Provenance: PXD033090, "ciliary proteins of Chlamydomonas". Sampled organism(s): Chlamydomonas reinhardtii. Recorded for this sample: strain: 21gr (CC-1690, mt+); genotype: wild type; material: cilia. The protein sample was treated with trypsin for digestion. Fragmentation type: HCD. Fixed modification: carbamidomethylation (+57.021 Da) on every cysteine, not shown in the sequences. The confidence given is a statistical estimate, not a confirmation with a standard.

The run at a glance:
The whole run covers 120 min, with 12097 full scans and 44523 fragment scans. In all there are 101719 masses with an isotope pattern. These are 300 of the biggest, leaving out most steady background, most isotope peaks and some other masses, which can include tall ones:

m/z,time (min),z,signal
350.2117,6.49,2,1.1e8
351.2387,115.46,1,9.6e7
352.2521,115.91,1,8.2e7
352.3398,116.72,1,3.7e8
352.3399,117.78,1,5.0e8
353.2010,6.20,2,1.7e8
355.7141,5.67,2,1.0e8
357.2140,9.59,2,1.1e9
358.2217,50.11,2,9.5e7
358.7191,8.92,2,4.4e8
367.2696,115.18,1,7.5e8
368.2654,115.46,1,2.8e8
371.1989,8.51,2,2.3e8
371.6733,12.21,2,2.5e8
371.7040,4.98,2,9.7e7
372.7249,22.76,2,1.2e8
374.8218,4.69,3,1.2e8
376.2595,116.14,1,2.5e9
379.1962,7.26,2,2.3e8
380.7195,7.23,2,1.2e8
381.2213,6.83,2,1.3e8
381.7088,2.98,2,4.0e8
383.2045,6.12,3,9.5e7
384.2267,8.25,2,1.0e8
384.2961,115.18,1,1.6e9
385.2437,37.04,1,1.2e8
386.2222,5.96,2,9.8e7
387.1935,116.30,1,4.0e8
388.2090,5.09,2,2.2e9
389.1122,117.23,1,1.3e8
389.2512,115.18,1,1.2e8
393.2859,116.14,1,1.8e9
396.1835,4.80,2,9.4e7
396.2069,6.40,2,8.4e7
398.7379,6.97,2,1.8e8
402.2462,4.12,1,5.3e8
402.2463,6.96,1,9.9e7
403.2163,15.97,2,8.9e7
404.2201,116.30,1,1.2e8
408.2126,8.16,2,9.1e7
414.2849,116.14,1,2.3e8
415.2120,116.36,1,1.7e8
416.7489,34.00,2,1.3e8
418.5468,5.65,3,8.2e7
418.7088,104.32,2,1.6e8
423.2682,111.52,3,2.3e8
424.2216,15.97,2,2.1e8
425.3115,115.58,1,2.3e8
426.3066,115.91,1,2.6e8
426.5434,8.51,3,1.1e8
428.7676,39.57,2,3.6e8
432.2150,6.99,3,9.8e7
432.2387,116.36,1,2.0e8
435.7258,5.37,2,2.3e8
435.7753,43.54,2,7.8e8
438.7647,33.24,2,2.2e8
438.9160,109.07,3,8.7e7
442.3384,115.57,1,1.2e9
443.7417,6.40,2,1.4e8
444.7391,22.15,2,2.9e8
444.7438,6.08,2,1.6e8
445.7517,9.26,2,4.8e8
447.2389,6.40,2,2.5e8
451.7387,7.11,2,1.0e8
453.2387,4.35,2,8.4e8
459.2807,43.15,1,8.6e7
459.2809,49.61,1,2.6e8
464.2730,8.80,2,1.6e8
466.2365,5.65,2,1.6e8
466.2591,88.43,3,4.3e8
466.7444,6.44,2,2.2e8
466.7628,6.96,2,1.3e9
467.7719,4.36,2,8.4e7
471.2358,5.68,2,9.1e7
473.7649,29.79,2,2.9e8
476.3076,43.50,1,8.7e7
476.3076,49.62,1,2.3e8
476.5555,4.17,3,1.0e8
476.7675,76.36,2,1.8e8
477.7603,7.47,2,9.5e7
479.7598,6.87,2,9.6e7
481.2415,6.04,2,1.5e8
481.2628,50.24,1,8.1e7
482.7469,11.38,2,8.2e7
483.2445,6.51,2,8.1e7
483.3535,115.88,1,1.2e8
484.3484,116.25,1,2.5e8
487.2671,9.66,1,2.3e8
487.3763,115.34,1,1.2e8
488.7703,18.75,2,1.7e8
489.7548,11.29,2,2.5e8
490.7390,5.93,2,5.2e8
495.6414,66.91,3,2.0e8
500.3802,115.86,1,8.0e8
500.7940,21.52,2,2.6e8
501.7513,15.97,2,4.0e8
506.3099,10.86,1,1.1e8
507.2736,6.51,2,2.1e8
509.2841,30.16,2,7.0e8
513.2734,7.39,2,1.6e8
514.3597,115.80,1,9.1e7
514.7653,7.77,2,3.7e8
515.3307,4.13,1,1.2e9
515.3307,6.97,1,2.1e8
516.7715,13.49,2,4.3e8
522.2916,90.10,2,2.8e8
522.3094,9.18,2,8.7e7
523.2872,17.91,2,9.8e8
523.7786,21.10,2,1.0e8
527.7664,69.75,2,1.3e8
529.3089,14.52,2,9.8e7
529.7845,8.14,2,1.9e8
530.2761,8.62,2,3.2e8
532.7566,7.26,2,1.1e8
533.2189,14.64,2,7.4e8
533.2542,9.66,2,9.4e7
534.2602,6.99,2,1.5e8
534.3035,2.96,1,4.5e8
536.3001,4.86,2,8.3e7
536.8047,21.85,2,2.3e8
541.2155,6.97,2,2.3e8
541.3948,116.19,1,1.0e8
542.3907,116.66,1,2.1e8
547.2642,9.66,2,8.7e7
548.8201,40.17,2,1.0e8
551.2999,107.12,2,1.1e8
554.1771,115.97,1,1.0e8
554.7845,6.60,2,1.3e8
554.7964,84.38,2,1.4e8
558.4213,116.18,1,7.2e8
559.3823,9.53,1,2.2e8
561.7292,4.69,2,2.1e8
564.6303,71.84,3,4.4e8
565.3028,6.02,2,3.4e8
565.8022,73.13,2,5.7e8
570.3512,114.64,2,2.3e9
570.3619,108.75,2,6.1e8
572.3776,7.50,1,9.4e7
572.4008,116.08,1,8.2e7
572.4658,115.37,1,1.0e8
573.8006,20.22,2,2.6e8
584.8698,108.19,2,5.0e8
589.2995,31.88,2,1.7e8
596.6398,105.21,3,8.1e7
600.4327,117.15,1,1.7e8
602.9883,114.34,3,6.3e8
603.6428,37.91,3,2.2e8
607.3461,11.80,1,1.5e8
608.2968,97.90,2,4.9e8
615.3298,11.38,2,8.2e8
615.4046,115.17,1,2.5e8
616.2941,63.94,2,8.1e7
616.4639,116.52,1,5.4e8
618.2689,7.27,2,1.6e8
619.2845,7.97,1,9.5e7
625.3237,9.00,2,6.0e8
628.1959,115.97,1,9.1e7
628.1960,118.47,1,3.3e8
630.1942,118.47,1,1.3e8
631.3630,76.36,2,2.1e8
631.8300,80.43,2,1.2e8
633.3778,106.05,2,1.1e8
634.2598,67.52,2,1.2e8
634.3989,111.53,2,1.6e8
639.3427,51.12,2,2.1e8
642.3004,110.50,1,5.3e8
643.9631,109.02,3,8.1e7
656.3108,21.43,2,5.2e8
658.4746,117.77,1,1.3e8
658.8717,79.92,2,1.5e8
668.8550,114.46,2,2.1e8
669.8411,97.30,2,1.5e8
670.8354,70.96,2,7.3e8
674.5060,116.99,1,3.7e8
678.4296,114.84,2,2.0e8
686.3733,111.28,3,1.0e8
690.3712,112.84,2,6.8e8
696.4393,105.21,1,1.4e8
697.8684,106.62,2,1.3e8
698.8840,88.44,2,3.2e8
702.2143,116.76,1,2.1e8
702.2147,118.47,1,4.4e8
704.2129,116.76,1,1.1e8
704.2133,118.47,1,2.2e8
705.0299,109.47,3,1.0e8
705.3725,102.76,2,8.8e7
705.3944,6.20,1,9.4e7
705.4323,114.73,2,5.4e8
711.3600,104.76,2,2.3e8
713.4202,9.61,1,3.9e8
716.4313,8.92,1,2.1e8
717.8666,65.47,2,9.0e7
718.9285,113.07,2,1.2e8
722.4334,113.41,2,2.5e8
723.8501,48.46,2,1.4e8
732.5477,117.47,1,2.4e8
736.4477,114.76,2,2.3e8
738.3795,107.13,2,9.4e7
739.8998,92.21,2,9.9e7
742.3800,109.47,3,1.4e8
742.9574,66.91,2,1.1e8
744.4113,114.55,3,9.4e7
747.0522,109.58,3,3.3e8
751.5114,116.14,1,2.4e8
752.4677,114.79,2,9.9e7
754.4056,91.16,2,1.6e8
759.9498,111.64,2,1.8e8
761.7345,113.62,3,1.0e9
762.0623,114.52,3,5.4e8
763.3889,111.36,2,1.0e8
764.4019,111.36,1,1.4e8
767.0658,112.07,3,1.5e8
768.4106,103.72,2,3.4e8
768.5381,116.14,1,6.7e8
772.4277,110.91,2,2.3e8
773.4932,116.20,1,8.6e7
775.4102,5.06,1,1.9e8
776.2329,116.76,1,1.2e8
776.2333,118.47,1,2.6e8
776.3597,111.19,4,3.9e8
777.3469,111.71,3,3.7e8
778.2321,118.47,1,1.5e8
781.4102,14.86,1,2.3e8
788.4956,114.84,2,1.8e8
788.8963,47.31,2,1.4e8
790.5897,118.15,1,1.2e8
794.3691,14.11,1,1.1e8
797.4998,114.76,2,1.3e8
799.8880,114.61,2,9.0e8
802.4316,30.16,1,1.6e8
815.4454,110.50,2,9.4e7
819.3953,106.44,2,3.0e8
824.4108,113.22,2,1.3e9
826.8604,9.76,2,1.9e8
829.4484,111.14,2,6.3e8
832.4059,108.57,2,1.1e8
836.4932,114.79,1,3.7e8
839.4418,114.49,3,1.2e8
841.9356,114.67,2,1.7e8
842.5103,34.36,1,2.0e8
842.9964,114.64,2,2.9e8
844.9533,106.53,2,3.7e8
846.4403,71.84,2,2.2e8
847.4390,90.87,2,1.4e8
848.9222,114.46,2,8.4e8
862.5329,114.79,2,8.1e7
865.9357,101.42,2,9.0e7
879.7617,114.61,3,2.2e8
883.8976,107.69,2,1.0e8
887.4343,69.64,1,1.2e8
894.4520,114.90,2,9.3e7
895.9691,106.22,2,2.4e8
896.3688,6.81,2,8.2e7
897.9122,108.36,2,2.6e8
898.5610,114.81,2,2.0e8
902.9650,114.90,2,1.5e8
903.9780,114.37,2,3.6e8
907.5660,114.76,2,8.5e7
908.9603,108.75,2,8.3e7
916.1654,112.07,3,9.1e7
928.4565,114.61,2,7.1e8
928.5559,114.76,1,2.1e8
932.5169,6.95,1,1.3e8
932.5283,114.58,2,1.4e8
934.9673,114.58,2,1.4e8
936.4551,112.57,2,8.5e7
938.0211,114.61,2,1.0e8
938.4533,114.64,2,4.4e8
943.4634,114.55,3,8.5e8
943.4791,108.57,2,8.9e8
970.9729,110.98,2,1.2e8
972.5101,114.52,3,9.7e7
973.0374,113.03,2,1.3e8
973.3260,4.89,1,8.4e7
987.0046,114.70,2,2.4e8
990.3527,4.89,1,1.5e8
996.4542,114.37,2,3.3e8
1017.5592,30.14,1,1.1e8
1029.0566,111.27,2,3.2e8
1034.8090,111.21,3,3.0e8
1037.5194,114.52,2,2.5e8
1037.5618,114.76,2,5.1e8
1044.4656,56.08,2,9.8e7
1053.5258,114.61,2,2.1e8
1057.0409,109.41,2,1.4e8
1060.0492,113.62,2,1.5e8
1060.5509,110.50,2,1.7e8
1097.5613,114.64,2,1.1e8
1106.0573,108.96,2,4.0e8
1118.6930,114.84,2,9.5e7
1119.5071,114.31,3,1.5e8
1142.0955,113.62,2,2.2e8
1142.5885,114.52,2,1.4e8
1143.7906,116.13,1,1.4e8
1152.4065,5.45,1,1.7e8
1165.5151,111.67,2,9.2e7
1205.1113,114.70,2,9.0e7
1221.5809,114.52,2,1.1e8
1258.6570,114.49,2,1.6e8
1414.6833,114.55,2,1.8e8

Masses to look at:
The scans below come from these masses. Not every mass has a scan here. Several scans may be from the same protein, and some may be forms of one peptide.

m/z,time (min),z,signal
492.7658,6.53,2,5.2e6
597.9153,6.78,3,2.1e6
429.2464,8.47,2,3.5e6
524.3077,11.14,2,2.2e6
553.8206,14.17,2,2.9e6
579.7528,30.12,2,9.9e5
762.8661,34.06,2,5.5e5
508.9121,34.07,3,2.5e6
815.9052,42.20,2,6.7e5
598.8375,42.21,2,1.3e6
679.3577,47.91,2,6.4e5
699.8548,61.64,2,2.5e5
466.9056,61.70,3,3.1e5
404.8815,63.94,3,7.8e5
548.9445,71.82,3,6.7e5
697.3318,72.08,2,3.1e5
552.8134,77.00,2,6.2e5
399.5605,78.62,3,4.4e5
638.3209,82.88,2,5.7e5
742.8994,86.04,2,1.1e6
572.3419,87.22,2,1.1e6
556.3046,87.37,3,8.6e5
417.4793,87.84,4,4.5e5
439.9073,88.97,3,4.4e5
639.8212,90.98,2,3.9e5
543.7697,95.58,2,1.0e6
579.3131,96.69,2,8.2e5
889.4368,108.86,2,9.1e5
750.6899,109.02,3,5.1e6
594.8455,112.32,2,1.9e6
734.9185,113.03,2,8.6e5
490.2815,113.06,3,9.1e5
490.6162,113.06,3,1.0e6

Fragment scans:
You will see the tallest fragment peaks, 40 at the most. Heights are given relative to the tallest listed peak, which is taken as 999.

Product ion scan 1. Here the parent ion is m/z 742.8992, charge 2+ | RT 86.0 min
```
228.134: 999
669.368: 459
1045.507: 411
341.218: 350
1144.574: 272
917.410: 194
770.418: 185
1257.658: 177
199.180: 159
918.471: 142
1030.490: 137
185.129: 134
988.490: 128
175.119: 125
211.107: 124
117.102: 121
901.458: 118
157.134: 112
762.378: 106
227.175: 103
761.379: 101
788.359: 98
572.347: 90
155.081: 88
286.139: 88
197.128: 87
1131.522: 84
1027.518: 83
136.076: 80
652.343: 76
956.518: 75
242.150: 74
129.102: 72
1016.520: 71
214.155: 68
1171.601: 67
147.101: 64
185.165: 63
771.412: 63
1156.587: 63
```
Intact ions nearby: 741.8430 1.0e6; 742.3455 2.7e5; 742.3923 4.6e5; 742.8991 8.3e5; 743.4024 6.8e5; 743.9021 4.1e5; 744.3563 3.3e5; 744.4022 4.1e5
Proposed sequence: VQIVGSMTPPGSVGR (prob. 0.99)
Protein: Cytoplasmic dynein 2 heavy chain 1 (DHC1B, Q9SMH5)
Labelled peaks:
155.081,int PG
175.119,y1
211.107,b2-NH3
214.155,int QI-CO
228.134,b2
242.150,int QI
341.218,b3
652.343,y7-NH3
669.368,y7
770.418,y8
901.458,y9
988.490,y10
1045.507,y11
1144.574,y12
1257.658,y13

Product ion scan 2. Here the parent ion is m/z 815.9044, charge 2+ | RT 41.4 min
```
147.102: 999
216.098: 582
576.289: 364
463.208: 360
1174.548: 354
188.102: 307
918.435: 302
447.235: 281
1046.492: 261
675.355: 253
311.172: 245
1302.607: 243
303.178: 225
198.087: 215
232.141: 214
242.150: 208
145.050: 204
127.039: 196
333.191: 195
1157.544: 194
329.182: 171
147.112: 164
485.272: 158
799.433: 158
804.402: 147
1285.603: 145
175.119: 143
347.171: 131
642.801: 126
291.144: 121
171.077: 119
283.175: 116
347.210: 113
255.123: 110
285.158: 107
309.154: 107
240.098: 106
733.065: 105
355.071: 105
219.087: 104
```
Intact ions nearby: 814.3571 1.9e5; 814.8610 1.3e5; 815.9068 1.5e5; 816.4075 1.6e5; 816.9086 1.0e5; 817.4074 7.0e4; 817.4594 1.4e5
Proposed sequence: NTLQQQNEVLCAGR (prob. 0.99)
Protein: Cytoplasmic dynein 2 heavy chain 1 (DHC1B, Q9SMH5)
Labelled peaks:
175.119,y1
188.102,a2
198.087,b2-H2O
216.098,b2
232.141,y2
242.150,int LQ
303.178,y3
311.172,b3-H2O
329.182,b3
463.208,y4
576.289,y5
642.801,y11-H2O++
675.355,y6
804.402,y7
918.435,y8
1046.492,y9
1157.544,y10-NH3
1174.548,y10
1285.603,y11-NH3
1302.607,y11

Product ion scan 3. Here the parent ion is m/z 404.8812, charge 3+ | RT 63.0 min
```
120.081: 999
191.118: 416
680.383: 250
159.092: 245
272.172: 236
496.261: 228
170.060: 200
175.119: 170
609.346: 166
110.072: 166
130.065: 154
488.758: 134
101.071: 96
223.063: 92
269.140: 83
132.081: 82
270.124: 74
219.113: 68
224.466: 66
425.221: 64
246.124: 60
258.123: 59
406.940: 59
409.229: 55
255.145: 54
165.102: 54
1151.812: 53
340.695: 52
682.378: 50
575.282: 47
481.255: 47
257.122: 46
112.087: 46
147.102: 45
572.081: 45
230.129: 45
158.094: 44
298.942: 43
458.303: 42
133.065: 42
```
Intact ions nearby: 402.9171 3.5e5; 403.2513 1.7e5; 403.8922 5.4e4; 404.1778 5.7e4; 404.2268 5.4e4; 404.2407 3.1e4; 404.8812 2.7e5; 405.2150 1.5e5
Proposed sequence: AFQWALSHPR (prob. 0.99)
Protein: Cytoplasmic dynein 2 heavy chain 1 (DHC1B, Q9SMH5)
Labelled peaks:
101.071,imm(Q)
110.072,imm(H)
112.087,imm(R-NH3)
120.081,imm(F)
158.094,y1-NH3
159.092,imm(W)
175.119,y1
191.118,a2
219.113,b2
230.129,int WA-CO
255.145,y2-NH3
258.123,int WA
272.172,y2
340.695,y6++
409.229,y3
425.221,y7-NH3++
488.758,y8-H2O++
496.261,y4
609.346,y5
680.383,y6

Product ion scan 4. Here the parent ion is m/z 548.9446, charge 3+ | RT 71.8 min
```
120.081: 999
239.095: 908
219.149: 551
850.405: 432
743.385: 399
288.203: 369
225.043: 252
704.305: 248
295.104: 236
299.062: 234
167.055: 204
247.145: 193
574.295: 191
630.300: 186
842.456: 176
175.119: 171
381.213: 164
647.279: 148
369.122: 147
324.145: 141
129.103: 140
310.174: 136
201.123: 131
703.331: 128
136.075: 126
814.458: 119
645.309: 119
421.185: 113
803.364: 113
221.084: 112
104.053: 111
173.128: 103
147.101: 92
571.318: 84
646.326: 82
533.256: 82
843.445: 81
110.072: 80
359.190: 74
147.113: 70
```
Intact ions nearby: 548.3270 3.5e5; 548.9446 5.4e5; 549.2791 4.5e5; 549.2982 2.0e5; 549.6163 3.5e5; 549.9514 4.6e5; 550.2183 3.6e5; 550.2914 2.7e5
Proposed sequence: NRDPFLVVGPEGCGK (prob. 0.99)
Protein: Cytoplasmic dynein 2 heavy chain 1 (DHC1B, Q9SMH5)
Labelled peaks:
120.081,imm(F)
129.103,y1-H2O
147.113,y1
324.145,y6++
421.185,y4
630.300,b5
647.279,y6
704.305,y7
743.385,b6
803.364,y8
814.458,a7
842.456,b7

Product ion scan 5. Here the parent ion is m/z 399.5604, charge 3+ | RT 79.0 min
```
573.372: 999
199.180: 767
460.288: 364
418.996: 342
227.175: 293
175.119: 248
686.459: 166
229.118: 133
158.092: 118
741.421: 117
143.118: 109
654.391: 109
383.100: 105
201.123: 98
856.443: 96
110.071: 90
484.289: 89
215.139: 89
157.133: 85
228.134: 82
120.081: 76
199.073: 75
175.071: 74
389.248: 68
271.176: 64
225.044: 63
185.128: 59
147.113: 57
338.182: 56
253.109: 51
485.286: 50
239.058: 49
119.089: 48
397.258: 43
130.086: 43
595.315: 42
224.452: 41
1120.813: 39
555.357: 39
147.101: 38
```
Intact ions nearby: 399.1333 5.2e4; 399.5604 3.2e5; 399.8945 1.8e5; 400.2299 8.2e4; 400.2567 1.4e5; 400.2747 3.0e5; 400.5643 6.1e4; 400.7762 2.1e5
Proposed sequence: GGILDSGLSHLK (prob. 0.90)
Protein: Cytoplasmic dynein 2 heavy chain 1 (DHC1B, Q9SMH5)
Labelled peaks:
110.071,imm(H)
130.086,y1-NH3
147.113,y1
228.134,b3
397.258,y3
484.289,y4
654.391,y6
741.421,y7
856.443,y8

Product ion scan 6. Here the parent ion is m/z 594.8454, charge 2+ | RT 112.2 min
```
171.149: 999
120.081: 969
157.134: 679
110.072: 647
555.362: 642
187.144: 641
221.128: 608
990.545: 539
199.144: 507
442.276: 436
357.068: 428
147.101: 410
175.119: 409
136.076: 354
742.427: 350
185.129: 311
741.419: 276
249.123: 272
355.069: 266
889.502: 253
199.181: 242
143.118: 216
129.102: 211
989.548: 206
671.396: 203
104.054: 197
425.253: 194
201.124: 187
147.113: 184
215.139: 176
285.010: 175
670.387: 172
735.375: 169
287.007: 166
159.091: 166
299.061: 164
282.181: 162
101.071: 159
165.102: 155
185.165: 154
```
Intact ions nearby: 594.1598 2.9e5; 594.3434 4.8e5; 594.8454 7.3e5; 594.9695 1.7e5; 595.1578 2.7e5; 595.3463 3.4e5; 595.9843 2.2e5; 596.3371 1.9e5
Proposed sequence: VVTFADIPGIR with an M+1 precursor (prob. 0.99)
Protein: Cytoplasmic dynein 2 heavy chain 1 (DHC1B, Q9SMH5)
Labelled peaks:
120.081,imm(F)
171.149,a2
175.119,y1
199.144,b2
282.181,b3-H2O
425.253,y4-NH3
442.276,y4
555.362,y5
670.387,y6
671.396,y6 M+1
741.419,y7
742.427,y7 M+1
989.548,y9
990.545,y9 M+1

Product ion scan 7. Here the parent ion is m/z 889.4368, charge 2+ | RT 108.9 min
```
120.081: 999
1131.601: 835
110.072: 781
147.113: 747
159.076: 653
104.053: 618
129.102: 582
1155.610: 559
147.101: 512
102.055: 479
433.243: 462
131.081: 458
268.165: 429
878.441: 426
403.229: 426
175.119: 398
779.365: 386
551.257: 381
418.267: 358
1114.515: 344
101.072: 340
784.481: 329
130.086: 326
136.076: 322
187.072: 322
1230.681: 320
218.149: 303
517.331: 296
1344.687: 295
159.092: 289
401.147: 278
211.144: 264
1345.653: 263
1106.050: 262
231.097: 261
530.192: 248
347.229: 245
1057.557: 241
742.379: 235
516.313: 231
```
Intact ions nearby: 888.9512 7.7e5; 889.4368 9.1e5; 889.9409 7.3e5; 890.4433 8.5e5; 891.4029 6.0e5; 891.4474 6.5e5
Proposed sequence: DAMTEVGDNQSLVASLK (prob. 0.90)
Protein: Cytoplasmic dynein 2 heavy chain 1 (DHC1B, Q9SMH5)
Labelled peaks:
101.072,imm(Q)
102.055,imm(E)
104.053,imm(M)
129.102,y1-H2O
130.086,y1-NH3
147.113,y1
159.076,a2
187.072,b2
347.229,y3
401.147,b4-H2O
418.267,y4
517.331,y5
530.192,b5-H2O
1057.557,y10-NH3
1131.601,y11
1230.681,y12

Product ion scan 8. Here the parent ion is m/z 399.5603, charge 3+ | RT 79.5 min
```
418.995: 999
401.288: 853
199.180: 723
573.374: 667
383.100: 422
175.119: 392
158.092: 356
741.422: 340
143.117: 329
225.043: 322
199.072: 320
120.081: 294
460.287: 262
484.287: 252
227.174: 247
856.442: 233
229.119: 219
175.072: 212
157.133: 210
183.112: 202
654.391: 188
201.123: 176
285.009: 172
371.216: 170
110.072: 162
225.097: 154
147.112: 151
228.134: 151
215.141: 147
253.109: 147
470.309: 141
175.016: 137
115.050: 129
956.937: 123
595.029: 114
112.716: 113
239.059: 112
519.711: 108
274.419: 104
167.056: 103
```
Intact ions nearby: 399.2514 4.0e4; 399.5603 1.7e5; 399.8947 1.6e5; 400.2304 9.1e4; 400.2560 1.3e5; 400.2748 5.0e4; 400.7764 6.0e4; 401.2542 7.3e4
Same precursor as scan 5. Shared peaks include scan 5's b3, y1, y4, y6, y7 and y8.
Proposed sequence: GGILDSGLSHLK (prob. 0.99)
Protein: Cytoplasmic dynein 2 heavy chain 1 (DHC1B, Q9SMH5)
Labelled peaks:
110.072,imm(H)
115.050,b2
147.112,y1
228.134,b3
371.216,y7++
484.287,y4
654.391,y6
741.422,y7
856.442,y8

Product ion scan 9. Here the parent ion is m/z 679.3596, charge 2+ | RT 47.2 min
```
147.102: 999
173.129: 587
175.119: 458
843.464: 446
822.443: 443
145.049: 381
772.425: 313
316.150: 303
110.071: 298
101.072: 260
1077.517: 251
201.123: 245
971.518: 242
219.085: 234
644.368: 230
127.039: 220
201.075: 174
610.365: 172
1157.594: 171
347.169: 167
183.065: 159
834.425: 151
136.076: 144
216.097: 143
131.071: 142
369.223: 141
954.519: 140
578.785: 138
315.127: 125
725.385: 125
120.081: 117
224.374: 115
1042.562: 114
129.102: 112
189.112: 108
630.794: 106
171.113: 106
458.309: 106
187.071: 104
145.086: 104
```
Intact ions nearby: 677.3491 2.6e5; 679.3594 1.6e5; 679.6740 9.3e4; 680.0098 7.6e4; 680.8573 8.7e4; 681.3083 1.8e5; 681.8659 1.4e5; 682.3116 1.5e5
Proposed sequence: SLDAQAQGEAVIR (prob. 0.99)
Protein: Cytoplasmic dynein 2 heavy chain 1 (DHC1B, Q9SMH5)
Labelled peaks:
101.072,imm(Q)
173.129,a2
175.119,y1
201.123,b2
315.127,int DAQ
316.150,b3
458.309,y4
644.368,y6
772.425,y7
843.464,y8
954.519,y9-NH3
971.518,y9
1042.562,y10
1157.594,y11

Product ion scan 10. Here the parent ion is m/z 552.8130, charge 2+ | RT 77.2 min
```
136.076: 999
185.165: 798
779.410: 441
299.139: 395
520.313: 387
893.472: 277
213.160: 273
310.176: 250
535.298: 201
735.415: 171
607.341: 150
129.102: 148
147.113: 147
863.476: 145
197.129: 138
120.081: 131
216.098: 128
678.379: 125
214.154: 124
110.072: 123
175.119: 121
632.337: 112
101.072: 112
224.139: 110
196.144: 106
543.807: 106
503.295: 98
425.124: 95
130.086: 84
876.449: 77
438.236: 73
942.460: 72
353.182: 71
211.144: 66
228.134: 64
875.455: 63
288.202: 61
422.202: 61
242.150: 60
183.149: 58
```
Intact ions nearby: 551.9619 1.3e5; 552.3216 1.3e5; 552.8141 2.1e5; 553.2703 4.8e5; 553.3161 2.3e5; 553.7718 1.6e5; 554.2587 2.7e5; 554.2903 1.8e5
Proposed sequence: QLQSLGFGVR (prob. 0.90)
Protein: Cytoplasmic dynein 2 heavy chain 1 (DHC1B, Q9SMH5)
Labelled peaks:
101.072,a1
120.081,imm(F)
175.119,y1
214.154,a2
224.139,b2-H2O
242.150,b2
353.182,b3-NH3
535.298,y5
543.807,p-H2O++
735.415,y7
863.476,y8

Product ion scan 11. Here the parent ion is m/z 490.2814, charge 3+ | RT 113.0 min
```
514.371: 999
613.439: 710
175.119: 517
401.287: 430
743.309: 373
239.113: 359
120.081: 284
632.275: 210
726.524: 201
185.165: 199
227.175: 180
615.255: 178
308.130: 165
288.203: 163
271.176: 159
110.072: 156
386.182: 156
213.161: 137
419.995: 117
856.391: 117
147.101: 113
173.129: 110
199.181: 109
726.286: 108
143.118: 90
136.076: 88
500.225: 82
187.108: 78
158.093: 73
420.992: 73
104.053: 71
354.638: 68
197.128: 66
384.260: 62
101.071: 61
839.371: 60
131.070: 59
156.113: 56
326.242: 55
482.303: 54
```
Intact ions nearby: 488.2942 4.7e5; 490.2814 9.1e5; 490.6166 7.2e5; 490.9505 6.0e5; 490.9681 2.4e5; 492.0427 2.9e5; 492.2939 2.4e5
Proposed sequence: THFNDQLVLLLR (prob. 0.99)
Protein: Cytoplasmic dynein 2 heavy chain 1 (DHC1B, Q9SMH5)
Labelled peaks:
101.071,imm(Q)
110.072,imm(H)
120.081,imm(F)
158.093,y1-NH3
175.119,y1
185.165,int LV-CO
199.181,int LL-CO
213.161,int LV
227.175,int LL
239.113,b2
271.176,y2-NH3
288.203,y2
308.130,b5++
326.242,int LVL
384.260,y3-NH3
386.182,b3
401.287,y3
500.225,b4
514.371,y4
613.439,y5
615.255,b5
726.286,b6-NH3
726.524,y6
743.309,b6
839.371,b7-NH3
856.391,b7

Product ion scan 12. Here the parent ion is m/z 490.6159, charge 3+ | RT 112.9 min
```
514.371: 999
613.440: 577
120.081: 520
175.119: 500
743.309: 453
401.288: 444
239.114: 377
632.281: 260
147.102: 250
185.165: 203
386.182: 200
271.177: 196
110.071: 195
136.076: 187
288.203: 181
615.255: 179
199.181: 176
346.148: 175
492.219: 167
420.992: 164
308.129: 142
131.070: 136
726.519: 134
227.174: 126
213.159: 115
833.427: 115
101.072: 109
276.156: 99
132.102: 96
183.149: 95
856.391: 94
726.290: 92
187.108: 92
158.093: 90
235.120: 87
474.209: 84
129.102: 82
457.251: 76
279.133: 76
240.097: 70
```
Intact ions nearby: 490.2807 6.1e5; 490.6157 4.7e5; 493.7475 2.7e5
Proposed sequence: THFNDQLVLLLR with an M+1 precursor (prob. 0.99)
Protein: Cytoplasmic dynein 2 heavy chain 1 (DHC1B, Q9SMH5)
Labelled peaks:
101.072,imm(Q)
110.071,imm(H)
120.081,imm(F)
158.093,y1-NH3
175.119,y1
185.165,int LV-CO
199.181,int LL-CO
213.159,int LV
227.174,int LL
239.114,b2
271.177,y2-NH3
288.203,y2
308.129,b5++
386.182,b3
401.288,y3
514.371,y4
613.440,y5
615.255,b5
726.290,b6-NH3
726.519,y6
743.309,b6
856.391,b7

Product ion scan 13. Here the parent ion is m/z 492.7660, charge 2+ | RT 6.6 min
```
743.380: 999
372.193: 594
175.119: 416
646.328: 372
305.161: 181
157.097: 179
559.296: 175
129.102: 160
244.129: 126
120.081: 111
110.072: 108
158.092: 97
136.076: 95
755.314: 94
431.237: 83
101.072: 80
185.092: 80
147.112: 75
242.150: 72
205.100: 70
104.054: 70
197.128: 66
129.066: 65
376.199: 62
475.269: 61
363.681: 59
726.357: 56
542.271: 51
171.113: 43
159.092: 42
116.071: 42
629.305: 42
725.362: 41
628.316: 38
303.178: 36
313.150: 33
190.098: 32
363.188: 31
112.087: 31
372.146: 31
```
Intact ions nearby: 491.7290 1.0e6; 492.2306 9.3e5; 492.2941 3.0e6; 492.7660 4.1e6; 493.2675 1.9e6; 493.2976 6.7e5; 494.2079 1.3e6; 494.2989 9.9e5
Proposed sequence: GALPSQQQR (prob. 0.99)
Protein: Cytoplasmic dynein 2 heavy chain 1 (DHC1B, Q9SMH5)
Labelled peaks:
101.072,a2
112.087,imm(R-NH3)
129.066,b2
157.097,int PS-CO
158.092,y1-NH3
175.119,y1
185.092,int PS
242.150,b3
303.178,y2
313.150,int PSQ
363.188,y6-H2O++
363.681,y6-NH3++
372.193,y6++
431.237,y3
542.271,y4-NH3
559.296,y4
628.316,y5-H2O
629.305,y5-NH3
646.328,y5
725.362,y6-H2O
726.357,y6-NH3
743.380,y6

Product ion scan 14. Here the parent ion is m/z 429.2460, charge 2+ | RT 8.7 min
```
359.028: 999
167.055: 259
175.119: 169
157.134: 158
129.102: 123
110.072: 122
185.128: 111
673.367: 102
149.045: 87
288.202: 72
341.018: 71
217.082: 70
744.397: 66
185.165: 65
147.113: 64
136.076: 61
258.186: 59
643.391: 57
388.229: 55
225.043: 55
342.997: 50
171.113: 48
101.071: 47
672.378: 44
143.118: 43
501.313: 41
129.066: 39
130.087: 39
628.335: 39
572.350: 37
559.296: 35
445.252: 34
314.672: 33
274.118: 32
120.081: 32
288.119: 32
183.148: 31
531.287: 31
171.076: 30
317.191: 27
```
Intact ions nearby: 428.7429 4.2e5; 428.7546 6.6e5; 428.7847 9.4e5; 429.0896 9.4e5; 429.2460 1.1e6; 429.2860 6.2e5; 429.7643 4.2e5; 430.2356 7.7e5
Proposed sequence: LAEVQAAR (prob. 0.98)
Protein: Cytoplasmic dynein 2 heavy chain 1 (DHC1B, Q9SMH5)
Labelled peaks:
101.071,imm(Q)
157.134,a2
175.119,y1
185.128,b2
317.191,y3
445.252,y4
673.367,y6
744.397,y7

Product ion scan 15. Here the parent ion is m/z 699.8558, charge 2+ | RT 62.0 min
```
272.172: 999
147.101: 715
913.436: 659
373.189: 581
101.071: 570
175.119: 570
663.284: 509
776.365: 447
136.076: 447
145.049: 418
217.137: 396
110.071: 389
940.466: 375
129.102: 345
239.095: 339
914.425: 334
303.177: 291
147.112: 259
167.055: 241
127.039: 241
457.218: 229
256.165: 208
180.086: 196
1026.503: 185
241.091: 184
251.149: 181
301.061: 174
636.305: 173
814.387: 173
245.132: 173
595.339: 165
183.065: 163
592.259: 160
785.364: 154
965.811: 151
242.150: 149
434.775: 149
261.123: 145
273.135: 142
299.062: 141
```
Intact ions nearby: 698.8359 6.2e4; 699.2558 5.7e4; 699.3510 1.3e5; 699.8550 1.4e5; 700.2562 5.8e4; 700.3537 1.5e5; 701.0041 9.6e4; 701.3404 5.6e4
Proposed sequence: MLQLHLACEQR (prob. 0.99)
Protein: Cytoplasmic dynein 2 heavy chain 1 (DHC1B, Q9SMH5)
Labelled peaks:
101.071,imm(Q)
110.071,imm(H)
175.119,y1
217.137,a2
245.132,b2
303.177,y2
373.189,b3
457.218,y7++
592.259,y4
663.284,y5
776.365,y6
913.436,y7
1026.503,y8

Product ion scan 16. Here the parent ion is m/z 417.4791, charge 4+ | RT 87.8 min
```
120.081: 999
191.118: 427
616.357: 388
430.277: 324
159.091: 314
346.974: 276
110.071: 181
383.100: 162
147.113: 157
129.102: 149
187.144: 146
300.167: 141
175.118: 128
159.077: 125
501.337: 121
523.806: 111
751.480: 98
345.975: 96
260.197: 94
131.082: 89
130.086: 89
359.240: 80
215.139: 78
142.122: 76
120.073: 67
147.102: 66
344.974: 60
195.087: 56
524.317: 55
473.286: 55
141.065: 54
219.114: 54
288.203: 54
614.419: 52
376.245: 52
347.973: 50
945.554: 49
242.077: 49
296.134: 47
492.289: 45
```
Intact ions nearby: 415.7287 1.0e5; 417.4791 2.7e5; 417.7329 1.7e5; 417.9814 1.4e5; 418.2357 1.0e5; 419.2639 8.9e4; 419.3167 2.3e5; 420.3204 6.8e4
Proposed sequence: LTGSDFTGHHLLQLK (prob. 0.99)
Protein: Cytoplasmic dynein 2 heavy chain 1 (DHC1B, Q9SMH5)
Labelled peaks:
110.071,imm(H)
120.081,imm(F)
129.102,y1-H2O
130.086,y1-NH3
147.113,y1
187.144,a2
215.139,b2
260.197,y2
296.134,int TGH
376.245,y6++
473.286,y8++
492.289,int HLLQ
501.337,y4
523.806,y9++
614.419,y5
751.480,y6
945.554,y8

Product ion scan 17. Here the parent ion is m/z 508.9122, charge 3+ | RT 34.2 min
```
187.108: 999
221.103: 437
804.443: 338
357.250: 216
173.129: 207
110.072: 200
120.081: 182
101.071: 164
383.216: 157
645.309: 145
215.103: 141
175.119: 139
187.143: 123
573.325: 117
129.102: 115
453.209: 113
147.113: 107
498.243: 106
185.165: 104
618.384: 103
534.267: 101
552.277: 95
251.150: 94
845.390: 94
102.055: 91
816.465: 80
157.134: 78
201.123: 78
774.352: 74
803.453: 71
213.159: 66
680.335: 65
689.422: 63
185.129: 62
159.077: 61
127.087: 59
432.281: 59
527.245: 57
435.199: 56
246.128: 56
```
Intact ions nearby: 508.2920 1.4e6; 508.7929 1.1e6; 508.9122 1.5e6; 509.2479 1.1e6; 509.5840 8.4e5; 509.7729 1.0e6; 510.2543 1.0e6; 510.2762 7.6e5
Proposed sequence: HLDSVQAEFDAHR (prob. 0.99)
Protein: Cytoplasmic dynein 2 heavy chain 1 (DHC1B, Q9SMH5)
Labelled peaks:
101.071,imm(Q)
102.055,imm(E)
110.072,imm(H)
120.081,imm(F)
175.119,y1
251.150,b2
383.216,y3
435.199,b4-H2O
453.209,b4
498.243,y4
534.267,b5-H2O
552.277,b5
645.309,y5
680.335,b6
774.352,y6
845.390,y7

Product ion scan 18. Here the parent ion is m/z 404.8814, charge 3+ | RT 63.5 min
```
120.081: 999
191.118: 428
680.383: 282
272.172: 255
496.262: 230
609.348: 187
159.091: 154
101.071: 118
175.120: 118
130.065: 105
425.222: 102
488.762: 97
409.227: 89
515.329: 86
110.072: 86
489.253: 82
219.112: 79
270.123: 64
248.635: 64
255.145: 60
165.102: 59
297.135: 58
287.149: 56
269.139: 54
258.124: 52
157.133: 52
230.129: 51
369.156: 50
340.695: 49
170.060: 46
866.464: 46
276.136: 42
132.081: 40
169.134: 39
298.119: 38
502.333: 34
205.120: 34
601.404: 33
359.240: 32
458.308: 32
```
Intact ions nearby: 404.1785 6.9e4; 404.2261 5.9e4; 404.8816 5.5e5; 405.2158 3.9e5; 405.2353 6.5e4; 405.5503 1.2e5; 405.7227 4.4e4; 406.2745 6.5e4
The same precursor as scan 3. The peaks in common include that scan's b2, y1, y2, y3, y4, y5, y6 and y6++.
Proposed sequence: AFQWALSHPR (prob. 0.99)
Protein: Cytoplasmic dynein 2 heavy chain 1 (DHC1B, Q9SMH5)
Labelled peaks:
101.071,imm(Q)
110.072,imm(H)
120.081,imm(F)
159.091,imm(W)
175.120,y1
191.118,a2
205.120,y3++
219.112,b2
230.129,int WA-CO
248.635,y4++
255.145,y2-NH3
258.124,int WA
272.172,y2
276.136,int FQ
340.695,y6++
409.227,y3
425.222,y7-NH3++
488.762,y8-H2O++
489.253,y8-NH3++
496.262,y4
609.348,y5
680.383,y6
866.464,y7

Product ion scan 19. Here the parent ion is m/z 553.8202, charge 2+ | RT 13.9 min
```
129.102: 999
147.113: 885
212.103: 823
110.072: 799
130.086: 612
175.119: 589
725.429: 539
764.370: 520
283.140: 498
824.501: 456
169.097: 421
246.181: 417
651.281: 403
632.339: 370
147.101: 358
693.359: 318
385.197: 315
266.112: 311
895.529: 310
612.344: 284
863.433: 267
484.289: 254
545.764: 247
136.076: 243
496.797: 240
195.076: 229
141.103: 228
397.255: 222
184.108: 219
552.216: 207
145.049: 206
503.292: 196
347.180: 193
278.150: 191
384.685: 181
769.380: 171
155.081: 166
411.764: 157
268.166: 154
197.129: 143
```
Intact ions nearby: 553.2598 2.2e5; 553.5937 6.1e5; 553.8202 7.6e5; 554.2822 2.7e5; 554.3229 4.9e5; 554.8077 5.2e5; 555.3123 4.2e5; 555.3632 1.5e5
Proposed sequence: NPAVIQSHLK (prob. 0.99)
Protein: Cytoplasmic dynein 2 heavy chain 1 (DHC1B, Q9SMH5)
Labelled peaks:
110.072,imm(H)
129.102,y1-H2O
130.086,y1-NH3
141.103,int PA-CO
147.113,y1
169.097,int PA
184.108,a2
195.076,b2-NH3
212.103,b2
266.112,b3-NH3
268.166,int PAV
283.140,b3
397.255,y3
484.289,y4
496.797,y9++
612.344,y5
693.359,b7-NH3
725.429,y6
824.501,y7
895.529,y8
Probable second peptide in the scan: DGNHQVLVVK [z=2] - y2 246.181, b5 552.216, b6 651.281, b7 764.370, b8 863.433

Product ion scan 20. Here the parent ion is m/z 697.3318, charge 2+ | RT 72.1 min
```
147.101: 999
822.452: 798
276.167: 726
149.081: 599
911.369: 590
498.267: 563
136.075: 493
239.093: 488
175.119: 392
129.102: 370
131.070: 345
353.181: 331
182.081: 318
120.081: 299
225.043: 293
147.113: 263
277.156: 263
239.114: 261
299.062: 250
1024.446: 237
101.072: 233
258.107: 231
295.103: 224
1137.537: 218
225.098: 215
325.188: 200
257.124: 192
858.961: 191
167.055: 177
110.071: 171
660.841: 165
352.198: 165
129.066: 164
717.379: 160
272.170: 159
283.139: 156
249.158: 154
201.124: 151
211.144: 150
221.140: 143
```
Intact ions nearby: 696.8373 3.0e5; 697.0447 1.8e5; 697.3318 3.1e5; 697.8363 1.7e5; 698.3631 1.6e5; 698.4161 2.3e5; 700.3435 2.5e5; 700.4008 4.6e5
Proposed sequence: QQLLGSMNMDTR (prob. 0.90)
Protein: Cytoplasmic dynein 2 heavy chain 1 (DHC1B, Q9SMH5)
Labelled peaks:
101.072,a1
175.119,y1
239.114,b2-H2O
257.124,b2
276.167,y2
352.198,b3-H2O
353.181,b3-NH3
911.369,y8
1024.446,y9
1137.537,y10

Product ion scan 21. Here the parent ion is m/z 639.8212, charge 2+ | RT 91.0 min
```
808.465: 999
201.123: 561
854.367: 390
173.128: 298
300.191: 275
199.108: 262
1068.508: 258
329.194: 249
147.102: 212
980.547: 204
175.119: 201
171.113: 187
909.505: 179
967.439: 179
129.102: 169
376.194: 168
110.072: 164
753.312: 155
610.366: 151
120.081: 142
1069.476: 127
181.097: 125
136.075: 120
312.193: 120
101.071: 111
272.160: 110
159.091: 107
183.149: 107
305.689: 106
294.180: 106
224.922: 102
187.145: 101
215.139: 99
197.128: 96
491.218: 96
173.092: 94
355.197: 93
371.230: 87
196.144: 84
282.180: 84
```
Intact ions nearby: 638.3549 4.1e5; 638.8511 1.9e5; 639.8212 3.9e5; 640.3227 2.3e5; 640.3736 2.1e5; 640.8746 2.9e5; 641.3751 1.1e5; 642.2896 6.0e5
Proposed sequence: LPTLTFDDNSR (prob. 0.99)
Protein: Cytoplasmic dynein 2 heavy chain 1 (DHC1B, Q9SMH5)
Labelled peaks:
120.081,imm(F)
175.119,y1
183.149,a2
294.180,b3-H2O
312.193,b3
376.194,y3
491.218,y4
753.312,y6
854.367,y7
967.439,y8
1068.508,y9

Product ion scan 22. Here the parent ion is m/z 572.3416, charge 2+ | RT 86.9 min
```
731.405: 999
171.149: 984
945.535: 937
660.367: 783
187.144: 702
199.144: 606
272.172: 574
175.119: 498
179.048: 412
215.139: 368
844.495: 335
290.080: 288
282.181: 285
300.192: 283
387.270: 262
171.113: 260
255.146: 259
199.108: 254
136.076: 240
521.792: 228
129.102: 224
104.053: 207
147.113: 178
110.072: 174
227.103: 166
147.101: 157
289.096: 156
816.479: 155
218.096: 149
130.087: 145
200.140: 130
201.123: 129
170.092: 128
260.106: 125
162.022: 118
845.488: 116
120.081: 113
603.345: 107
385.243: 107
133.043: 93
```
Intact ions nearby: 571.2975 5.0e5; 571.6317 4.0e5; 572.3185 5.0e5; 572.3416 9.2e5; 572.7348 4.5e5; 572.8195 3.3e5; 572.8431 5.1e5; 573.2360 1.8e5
Proposed sequence: VVTLAGTDLVR (prob. 0.99)
Protein: Cytoplasmic dynein 2 heavy chain 1 (DHC1B, Q9SMH5)
Labelled peaks:
171.149,a2
175.119,y1
187.144,int TL-CO
199.144,b2
201.123,int VT
215.139,int TL
282.181,b3-H2O
300.192,b3
385.243,int VTLA
387.270,y3
603.345,y5
660.367,y6
731.405,y7
844.495,y8
945.535,y9

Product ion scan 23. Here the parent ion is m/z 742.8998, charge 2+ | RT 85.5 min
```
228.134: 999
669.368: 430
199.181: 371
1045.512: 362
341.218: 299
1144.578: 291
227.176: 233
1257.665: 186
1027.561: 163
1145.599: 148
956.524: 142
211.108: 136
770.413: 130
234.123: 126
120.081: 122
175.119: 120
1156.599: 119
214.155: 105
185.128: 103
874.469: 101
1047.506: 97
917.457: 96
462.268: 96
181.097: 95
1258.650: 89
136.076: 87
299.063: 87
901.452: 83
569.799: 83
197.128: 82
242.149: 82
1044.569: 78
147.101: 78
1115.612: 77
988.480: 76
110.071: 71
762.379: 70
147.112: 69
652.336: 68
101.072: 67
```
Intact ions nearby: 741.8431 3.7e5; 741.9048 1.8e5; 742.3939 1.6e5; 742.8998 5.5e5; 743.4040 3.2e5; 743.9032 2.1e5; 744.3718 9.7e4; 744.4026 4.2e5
Same precursor as scan 1. Shared peaks include scan 1's y1, y7, y8, y9, y10, y11, y12 and y13.
Proposed sequence: VQIVGSMTPPGSVGR (prob. 0.99)
Protein: Cytoplasmic dynein 2 heavy chain 1 (DHC1B, Q9SMH5)
Labelled peaks:
101.072,imm(Q)
175.119,y1
211.108,b2-NH3
214.155,int QI-CO
228.134,b2
242.149,int QI
341.218,b3
652.336,y7-NH3
669.368,y7
770.413,y8
901.452,y9
988.480,y10
1045.512,y11
1144.578,y12
1257.665,y13

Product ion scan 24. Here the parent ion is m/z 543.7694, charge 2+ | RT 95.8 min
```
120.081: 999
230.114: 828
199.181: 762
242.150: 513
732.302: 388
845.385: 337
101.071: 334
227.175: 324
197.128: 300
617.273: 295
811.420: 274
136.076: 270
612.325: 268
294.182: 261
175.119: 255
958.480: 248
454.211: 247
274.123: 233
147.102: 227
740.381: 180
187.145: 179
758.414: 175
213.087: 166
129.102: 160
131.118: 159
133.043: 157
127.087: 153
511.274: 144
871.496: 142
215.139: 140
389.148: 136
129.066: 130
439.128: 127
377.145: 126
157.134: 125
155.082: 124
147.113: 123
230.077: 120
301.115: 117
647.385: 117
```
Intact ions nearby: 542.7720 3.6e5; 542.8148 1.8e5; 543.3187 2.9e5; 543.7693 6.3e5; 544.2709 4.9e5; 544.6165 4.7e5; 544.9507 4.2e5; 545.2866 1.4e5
Proposed sequence: GALLDYCFK (prob. 0.99)
Protein: Cytoplasmic dynein 2 heavy chain 1 (DHC1B, Q9SMH5)
Labelled peaks:
101.071,a2
120.081,imm(F)
129.066,b2
129.102,y1-H2O
133.043,imm(C(cam))
136.076,imm(Y)
147.113,y1
242.150,b3
294.182,y2
439.128,int DYC
454.211,y3
617.273,y4
732.302,y5
845.385,y6
958.480,y7
Probable second peptide in the scan: ILFNDAFAQTAGHAR [z=3] - y1 175.119, b2 227.175, y5 511.274, y6 612.325, y7 740.381, y8 811.420

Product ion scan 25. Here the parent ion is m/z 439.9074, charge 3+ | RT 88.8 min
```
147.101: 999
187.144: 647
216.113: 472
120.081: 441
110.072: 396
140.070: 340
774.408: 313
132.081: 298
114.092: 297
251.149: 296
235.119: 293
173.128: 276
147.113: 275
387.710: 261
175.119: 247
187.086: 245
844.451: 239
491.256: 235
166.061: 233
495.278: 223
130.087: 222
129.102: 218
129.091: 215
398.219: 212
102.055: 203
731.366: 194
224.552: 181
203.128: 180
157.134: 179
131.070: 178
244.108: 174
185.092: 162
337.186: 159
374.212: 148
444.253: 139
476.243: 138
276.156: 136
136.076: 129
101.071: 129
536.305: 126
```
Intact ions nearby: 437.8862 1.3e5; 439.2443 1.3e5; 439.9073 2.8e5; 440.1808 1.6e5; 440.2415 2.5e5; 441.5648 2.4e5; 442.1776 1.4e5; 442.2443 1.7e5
Proposed sequence: ETVTLTHFLEK (prob. 0.99)
Protein: Cytoplasmic dynein 2 heavy chain 1 (DHC1B, Q9SMH5)
Labelled peaks:
102.055,a1
110.072,imm(H)
120.081,imm(F)
129.102,y1-H2O
130.087,y1-NH3
147.113,y1
276.156,y2
337.186,y5++
387.710,y6++
398.219,int HFL
444.253,y7++
536.305,y4
774.408,y6

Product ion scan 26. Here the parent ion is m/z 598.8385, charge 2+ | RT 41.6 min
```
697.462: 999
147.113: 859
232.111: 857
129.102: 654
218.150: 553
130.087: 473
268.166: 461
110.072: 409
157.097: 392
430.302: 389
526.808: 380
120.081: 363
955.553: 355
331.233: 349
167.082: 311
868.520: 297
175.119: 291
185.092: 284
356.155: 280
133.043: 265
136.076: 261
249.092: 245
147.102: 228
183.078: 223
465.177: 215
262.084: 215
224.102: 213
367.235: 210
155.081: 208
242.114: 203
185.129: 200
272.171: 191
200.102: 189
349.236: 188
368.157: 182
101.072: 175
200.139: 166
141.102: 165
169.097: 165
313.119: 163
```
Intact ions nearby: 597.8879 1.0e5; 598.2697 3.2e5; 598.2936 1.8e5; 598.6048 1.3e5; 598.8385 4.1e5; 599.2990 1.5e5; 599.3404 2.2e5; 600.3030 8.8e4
Proposed sequence: SGPSGNPAVVLAK (prob. 0.99)
Protein: Cytoplasmic dynein 2 heavy chain 1 (DHC1B, Q9SMH5)
Labelled peaks:
129.102,y1-H2O
130.087,y1-NH3
141.102,int PA-CO
147.113,y1
155.081,int GP
157.097,int PS-CO
167.082,int PS-H2O
169.097,int PA
185.092,int PS
185.129,int LA
200.139,y2-H2O
218.150,y2
224.102,b3-H2O
242.114,b3
268.166,int PAV
331.233,y3
349.236,y7++
356.155,int PSGN
367.235,int PAVV
368.157,b5-H2O
430.302,y4
526.808,y11++
697.462,y7
868.520,y9
955.553,y10

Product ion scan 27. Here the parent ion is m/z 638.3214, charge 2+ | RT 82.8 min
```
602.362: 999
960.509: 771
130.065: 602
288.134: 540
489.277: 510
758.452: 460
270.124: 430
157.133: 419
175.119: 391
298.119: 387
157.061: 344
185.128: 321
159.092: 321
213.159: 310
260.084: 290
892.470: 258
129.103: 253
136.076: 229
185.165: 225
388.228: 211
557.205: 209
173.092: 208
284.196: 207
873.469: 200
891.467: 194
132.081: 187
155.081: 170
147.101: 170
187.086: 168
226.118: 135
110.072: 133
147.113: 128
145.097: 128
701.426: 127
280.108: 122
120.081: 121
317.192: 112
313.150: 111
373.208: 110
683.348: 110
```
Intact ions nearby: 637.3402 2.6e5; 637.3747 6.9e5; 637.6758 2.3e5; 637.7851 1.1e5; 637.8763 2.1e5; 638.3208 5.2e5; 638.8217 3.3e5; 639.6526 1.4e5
Proposed sequence: EWSDGVLTAAAR (prob. 0.99)
Protein: Cytoplasmic dynein 2 heavy chain 1 (DHC1B, Q9SMH5)
Labelled peaks:
145.097,int TA-CO
155.081,int TA-H2O
159.092,imm(W)
173.092,int TA
175.119,y1
185.165,int VL-CO
213.159,int VL
288.134,a2
298.119,b2-H2O
317.192,y3
388.228,y4
489.277,y5
602.362,y6
701.426,y7
758.452,y8
873.469,y9
960.509,y10

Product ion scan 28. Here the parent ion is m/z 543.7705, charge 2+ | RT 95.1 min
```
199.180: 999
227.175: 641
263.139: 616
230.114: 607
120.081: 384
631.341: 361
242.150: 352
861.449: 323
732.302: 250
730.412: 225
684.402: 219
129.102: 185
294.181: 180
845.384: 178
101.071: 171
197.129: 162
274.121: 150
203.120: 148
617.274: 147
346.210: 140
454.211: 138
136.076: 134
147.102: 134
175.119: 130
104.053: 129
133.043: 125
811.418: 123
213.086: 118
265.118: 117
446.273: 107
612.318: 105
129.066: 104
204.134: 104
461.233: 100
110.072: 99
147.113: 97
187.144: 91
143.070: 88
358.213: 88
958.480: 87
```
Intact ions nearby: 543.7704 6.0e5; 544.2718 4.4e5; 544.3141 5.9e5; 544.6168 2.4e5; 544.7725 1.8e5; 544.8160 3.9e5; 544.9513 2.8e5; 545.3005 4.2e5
The same precursor as scan 24. The peaks in common include scan 24's b3, y1, y2, y3, y4, y5, y6 and y7.
Proposed sequence: GALLDYCFK (prob. 0.99)
Protein: Cytoplasmic dynein 2 heavy chain 1 (DHC1B, Q9SMH5)
Labelled peaks:
101.071,a2
120.081,imm(F)
129.066,b2
129.102,y1-H2O
133.043,imm(C(cam))
136.076,imm(Y)
147.113,y1
242.150,b3
294.181,y2
454.211,y3
617.274,y4
732.302,y5
845.384,y6
958.480,y7

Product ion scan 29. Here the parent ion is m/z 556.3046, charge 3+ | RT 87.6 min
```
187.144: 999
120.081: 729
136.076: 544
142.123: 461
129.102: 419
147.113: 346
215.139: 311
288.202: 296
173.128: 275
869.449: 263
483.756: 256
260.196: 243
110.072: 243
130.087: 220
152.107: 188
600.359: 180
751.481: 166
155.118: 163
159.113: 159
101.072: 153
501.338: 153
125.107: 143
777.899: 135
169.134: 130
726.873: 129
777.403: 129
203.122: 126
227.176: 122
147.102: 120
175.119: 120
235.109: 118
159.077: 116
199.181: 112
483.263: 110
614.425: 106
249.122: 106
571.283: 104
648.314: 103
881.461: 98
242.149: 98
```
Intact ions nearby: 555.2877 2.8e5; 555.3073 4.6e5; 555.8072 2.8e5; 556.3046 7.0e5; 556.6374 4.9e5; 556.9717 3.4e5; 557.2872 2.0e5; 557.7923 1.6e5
Same neutral mass as scan 16, in a different charge state and at about the same time. The peaks in common include scan 16's b2, y1, y2, y4, y5 and y6.
Proposed sequence: LTGSDFTGHHLLQLK (prob. 0.99)
Protein: Cytoplasmic dynein 2 heavy chain 1 (DHC1B, Q9SMH5)
Labelled peaks:
101.072,imm(Q)
110.072,imm(H)
120.081,imm(F)
129.102,y1-H2O
130.087,y1-NH3
147.113,y1
159.077,int TG
187.144,a2
199.181,int LL-CO
215.139,b2
227.176,int LL
242.149,int LQ
249.122,int FT
260.196,y2
501.338,y4
614.425,y5
726.873,y13++
751.481,y6
777.403,y14++
777.899,y14++ M+1

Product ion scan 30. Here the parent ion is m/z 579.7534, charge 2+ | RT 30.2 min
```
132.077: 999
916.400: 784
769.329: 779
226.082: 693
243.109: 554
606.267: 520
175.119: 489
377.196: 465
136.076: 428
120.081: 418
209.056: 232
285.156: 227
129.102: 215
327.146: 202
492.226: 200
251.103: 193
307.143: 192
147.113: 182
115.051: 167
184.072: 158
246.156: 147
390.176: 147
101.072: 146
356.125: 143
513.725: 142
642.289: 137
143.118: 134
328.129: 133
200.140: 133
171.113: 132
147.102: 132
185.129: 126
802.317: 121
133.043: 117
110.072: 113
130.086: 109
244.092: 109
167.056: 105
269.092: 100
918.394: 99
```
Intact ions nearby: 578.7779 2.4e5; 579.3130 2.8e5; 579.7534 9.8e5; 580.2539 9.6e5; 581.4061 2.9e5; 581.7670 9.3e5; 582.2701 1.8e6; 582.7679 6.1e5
Proposed sequence: NQFYNDMAR (prob. 0.99)
Protein: Cytoplasmic dynein 2 heavy chain 1 (DHC1B, Q9SMH5)
Labelled peaks:
101.072,imm(Q)
120.081,imm(F)
136.076,imm(Y)
175.119,y1
226.082,b2-NH3
243.109,b2
246.156,y2
377.196,y3
390.176,b3
492.226,y4
513.725,y8-H2O++
606.267,y5
769.329,y6
916.400,y7

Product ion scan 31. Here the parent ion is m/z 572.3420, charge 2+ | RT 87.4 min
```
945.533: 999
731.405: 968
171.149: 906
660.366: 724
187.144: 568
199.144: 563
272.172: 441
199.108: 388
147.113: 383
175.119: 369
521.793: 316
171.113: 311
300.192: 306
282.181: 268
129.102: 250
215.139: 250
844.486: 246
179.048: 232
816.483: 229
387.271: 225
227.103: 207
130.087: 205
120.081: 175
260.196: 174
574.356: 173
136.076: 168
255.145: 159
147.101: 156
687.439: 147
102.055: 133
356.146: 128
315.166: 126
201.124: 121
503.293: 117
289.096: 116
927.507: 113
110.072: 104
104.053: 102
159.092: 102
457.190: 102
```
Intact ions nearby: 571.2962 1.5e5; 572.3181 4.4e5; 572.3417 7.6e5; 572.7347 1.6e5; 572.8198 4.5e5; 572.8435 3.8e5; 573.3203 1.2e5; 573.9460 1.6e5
Same precursor as scan 22. Shared peaks include scan 22's b2, b3, y1, y3, y6, y7, y8 and y9.
Proposed sequence: VVTLAGTDLVR (prob. 0.99)
Protein: Cytoplasmic dynein 2 heavy chain 1 (DHC1B, Q9SMH5)
Labelled peaks:
171.149,a2
175.119,y1
187.144,int TL-CO
199.144,b2
201.124,int VT
215.139,int TL
282.181,b3-H2O
300.192,b3
387.271,y3
660.366,y6
731.405,y7
844.486,y8
945.533,y9
Probable second peptide in the scan: TPEELSNLIK [z=2] - y1 147.113, b2 199.108, y2 260.196, b4 457.190, y5 574.356, y6 687.439, y7 816.483

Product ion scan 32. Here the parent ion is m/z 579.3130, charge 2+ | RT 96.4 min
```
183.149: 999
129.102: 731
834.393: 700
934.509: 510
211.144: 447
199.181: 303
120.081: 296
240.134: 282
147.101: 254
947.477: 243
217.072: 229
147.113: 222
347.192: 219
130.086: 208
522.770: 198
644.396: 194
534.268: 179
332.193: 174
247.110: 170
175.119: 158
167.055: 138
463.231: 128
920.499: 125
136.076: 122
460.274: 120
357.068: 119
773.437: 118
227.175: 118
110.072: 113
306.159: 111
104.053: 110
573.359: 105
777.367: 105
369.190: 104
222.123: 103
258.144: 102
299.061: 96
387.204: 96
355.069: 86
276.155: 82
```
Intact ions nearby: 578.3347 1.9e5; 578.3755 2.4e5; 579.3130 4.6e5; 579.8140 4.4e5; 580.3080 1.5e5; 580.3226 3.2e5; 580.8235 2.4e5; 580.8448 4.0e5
Proposed sequence: LPIGGWAMGQK (prob. 0.99)
Protein: Cytoplasmic dynein 2 heavy chain 1 (DHC1B, Q9SMH5)
Labelled peaks:
104.053,imm(M)
129.102,y1-H2O
130.086,y1-NH3
147.113,y1
183.149,a2
211.144,b2
258.144,y2-NH3
332.193,y3
463.231,y4
522.770,y10++
534.268,y5
777.367,y7
834.393,y8
947.477,y9

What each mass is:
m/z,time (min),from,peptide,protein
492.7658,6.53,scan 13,GALPSQQQR,DHC1B
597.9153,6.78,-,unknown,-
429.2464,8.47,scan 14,LAEVQAAR,DHC1B
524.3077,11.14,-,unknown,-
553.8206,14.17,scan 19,NPAVIQSHLK,DHC1B
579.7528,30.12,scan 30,NQFYNDMAR,DHC1B
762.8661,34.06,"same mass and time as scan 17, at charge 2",HLDSVQAEFDAHR,DHC1B
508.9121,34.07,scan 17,HLDSVQAEFDAHR,DHC1B
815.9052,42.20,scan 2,NTLQQQNEVLCAGR,DHC1B
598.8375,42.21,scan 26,SGPSGNPAVVLAK,DHC1B
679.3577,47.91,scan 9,SLDAQAQGEAVIR,DHC1B
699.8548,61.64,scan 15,MLQLHLACEQR,DHC1B
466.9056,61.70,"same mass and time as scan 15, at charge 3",MLQLHLACEQR,DHC1B
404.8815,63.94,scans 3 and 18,AFQWALSHPR,DHC1B
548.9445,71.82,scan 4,NRDPFLVVGPEGCGK,DHC1B
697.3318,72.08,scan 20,QQLLGSMNMDTR,DHC1B
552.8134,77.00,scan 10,QLQSLGFGVR,DHC1B
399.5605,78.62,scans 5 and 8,GGILDSGLSHLK,DHC1B
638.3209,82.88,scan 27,EWSDGVLTAAAR,DHC1B
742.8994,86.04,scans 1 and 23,VQIVGSMTPPGSVGR,DHC1B
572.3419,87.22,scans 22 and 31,VVTLAGTDLVR,DHC1B
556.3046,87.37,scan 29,LTGSDFTGHHLLQLK,DHC1B
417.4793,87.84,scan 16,LTGSDFTGHHLLQLK,DHC1B
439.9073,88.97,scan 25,ETVTLTHFLEK,DHC1B
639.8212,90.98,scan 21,LPTLTFDDNSR,DHC1B
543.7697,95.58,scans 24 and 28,GALLDYCFK,DHC1B
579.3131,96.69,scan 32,LPIGGWAMGQK,DHC1B
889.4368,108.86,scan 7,DAMTEVGDNQSLVASLK,DHC1B
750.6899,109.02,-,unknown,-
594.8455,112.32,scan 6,VVTFADIPGIR with an M+1 precursor,DHC1B
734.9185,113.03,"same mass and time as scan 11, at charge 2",THFNDQLVLLLR,DHC1B
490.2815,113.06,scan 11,THFNDQLVLLLR,DHC1B
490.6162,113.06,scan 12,THFNDQLVLLLR with an M+1 precursor,DHC1B

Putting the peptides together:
- Scans 1, 2, 3, 4, 5, 6, 7, 8, 9, 10, 11, 12, 13, 14, 15, 16, 17, 18, 19, 20, 21, 22, 23, 24, 25, 26, 27, 28, 29, 30, 31 and 32: 25 peptides of Cytoplasmic dynein 2 heavy chain 1 (DHC1B, Q9SMH5). These scans cover residues 255-265, 501-513, 628-639, 643-652, 756-766, 1035-1042, 1126-1138, 1286-1296, 1309-1321, 1360-1376, 1422-1430, 1451-1461, 1509-1518, 1572-1585, 1635-1649, 1962-1972, 2017-2027, 2071-2094, 2209-2218, 2225-2236, 2263-2271, 2326-2349 and 2444-2458 of its 4334 residues.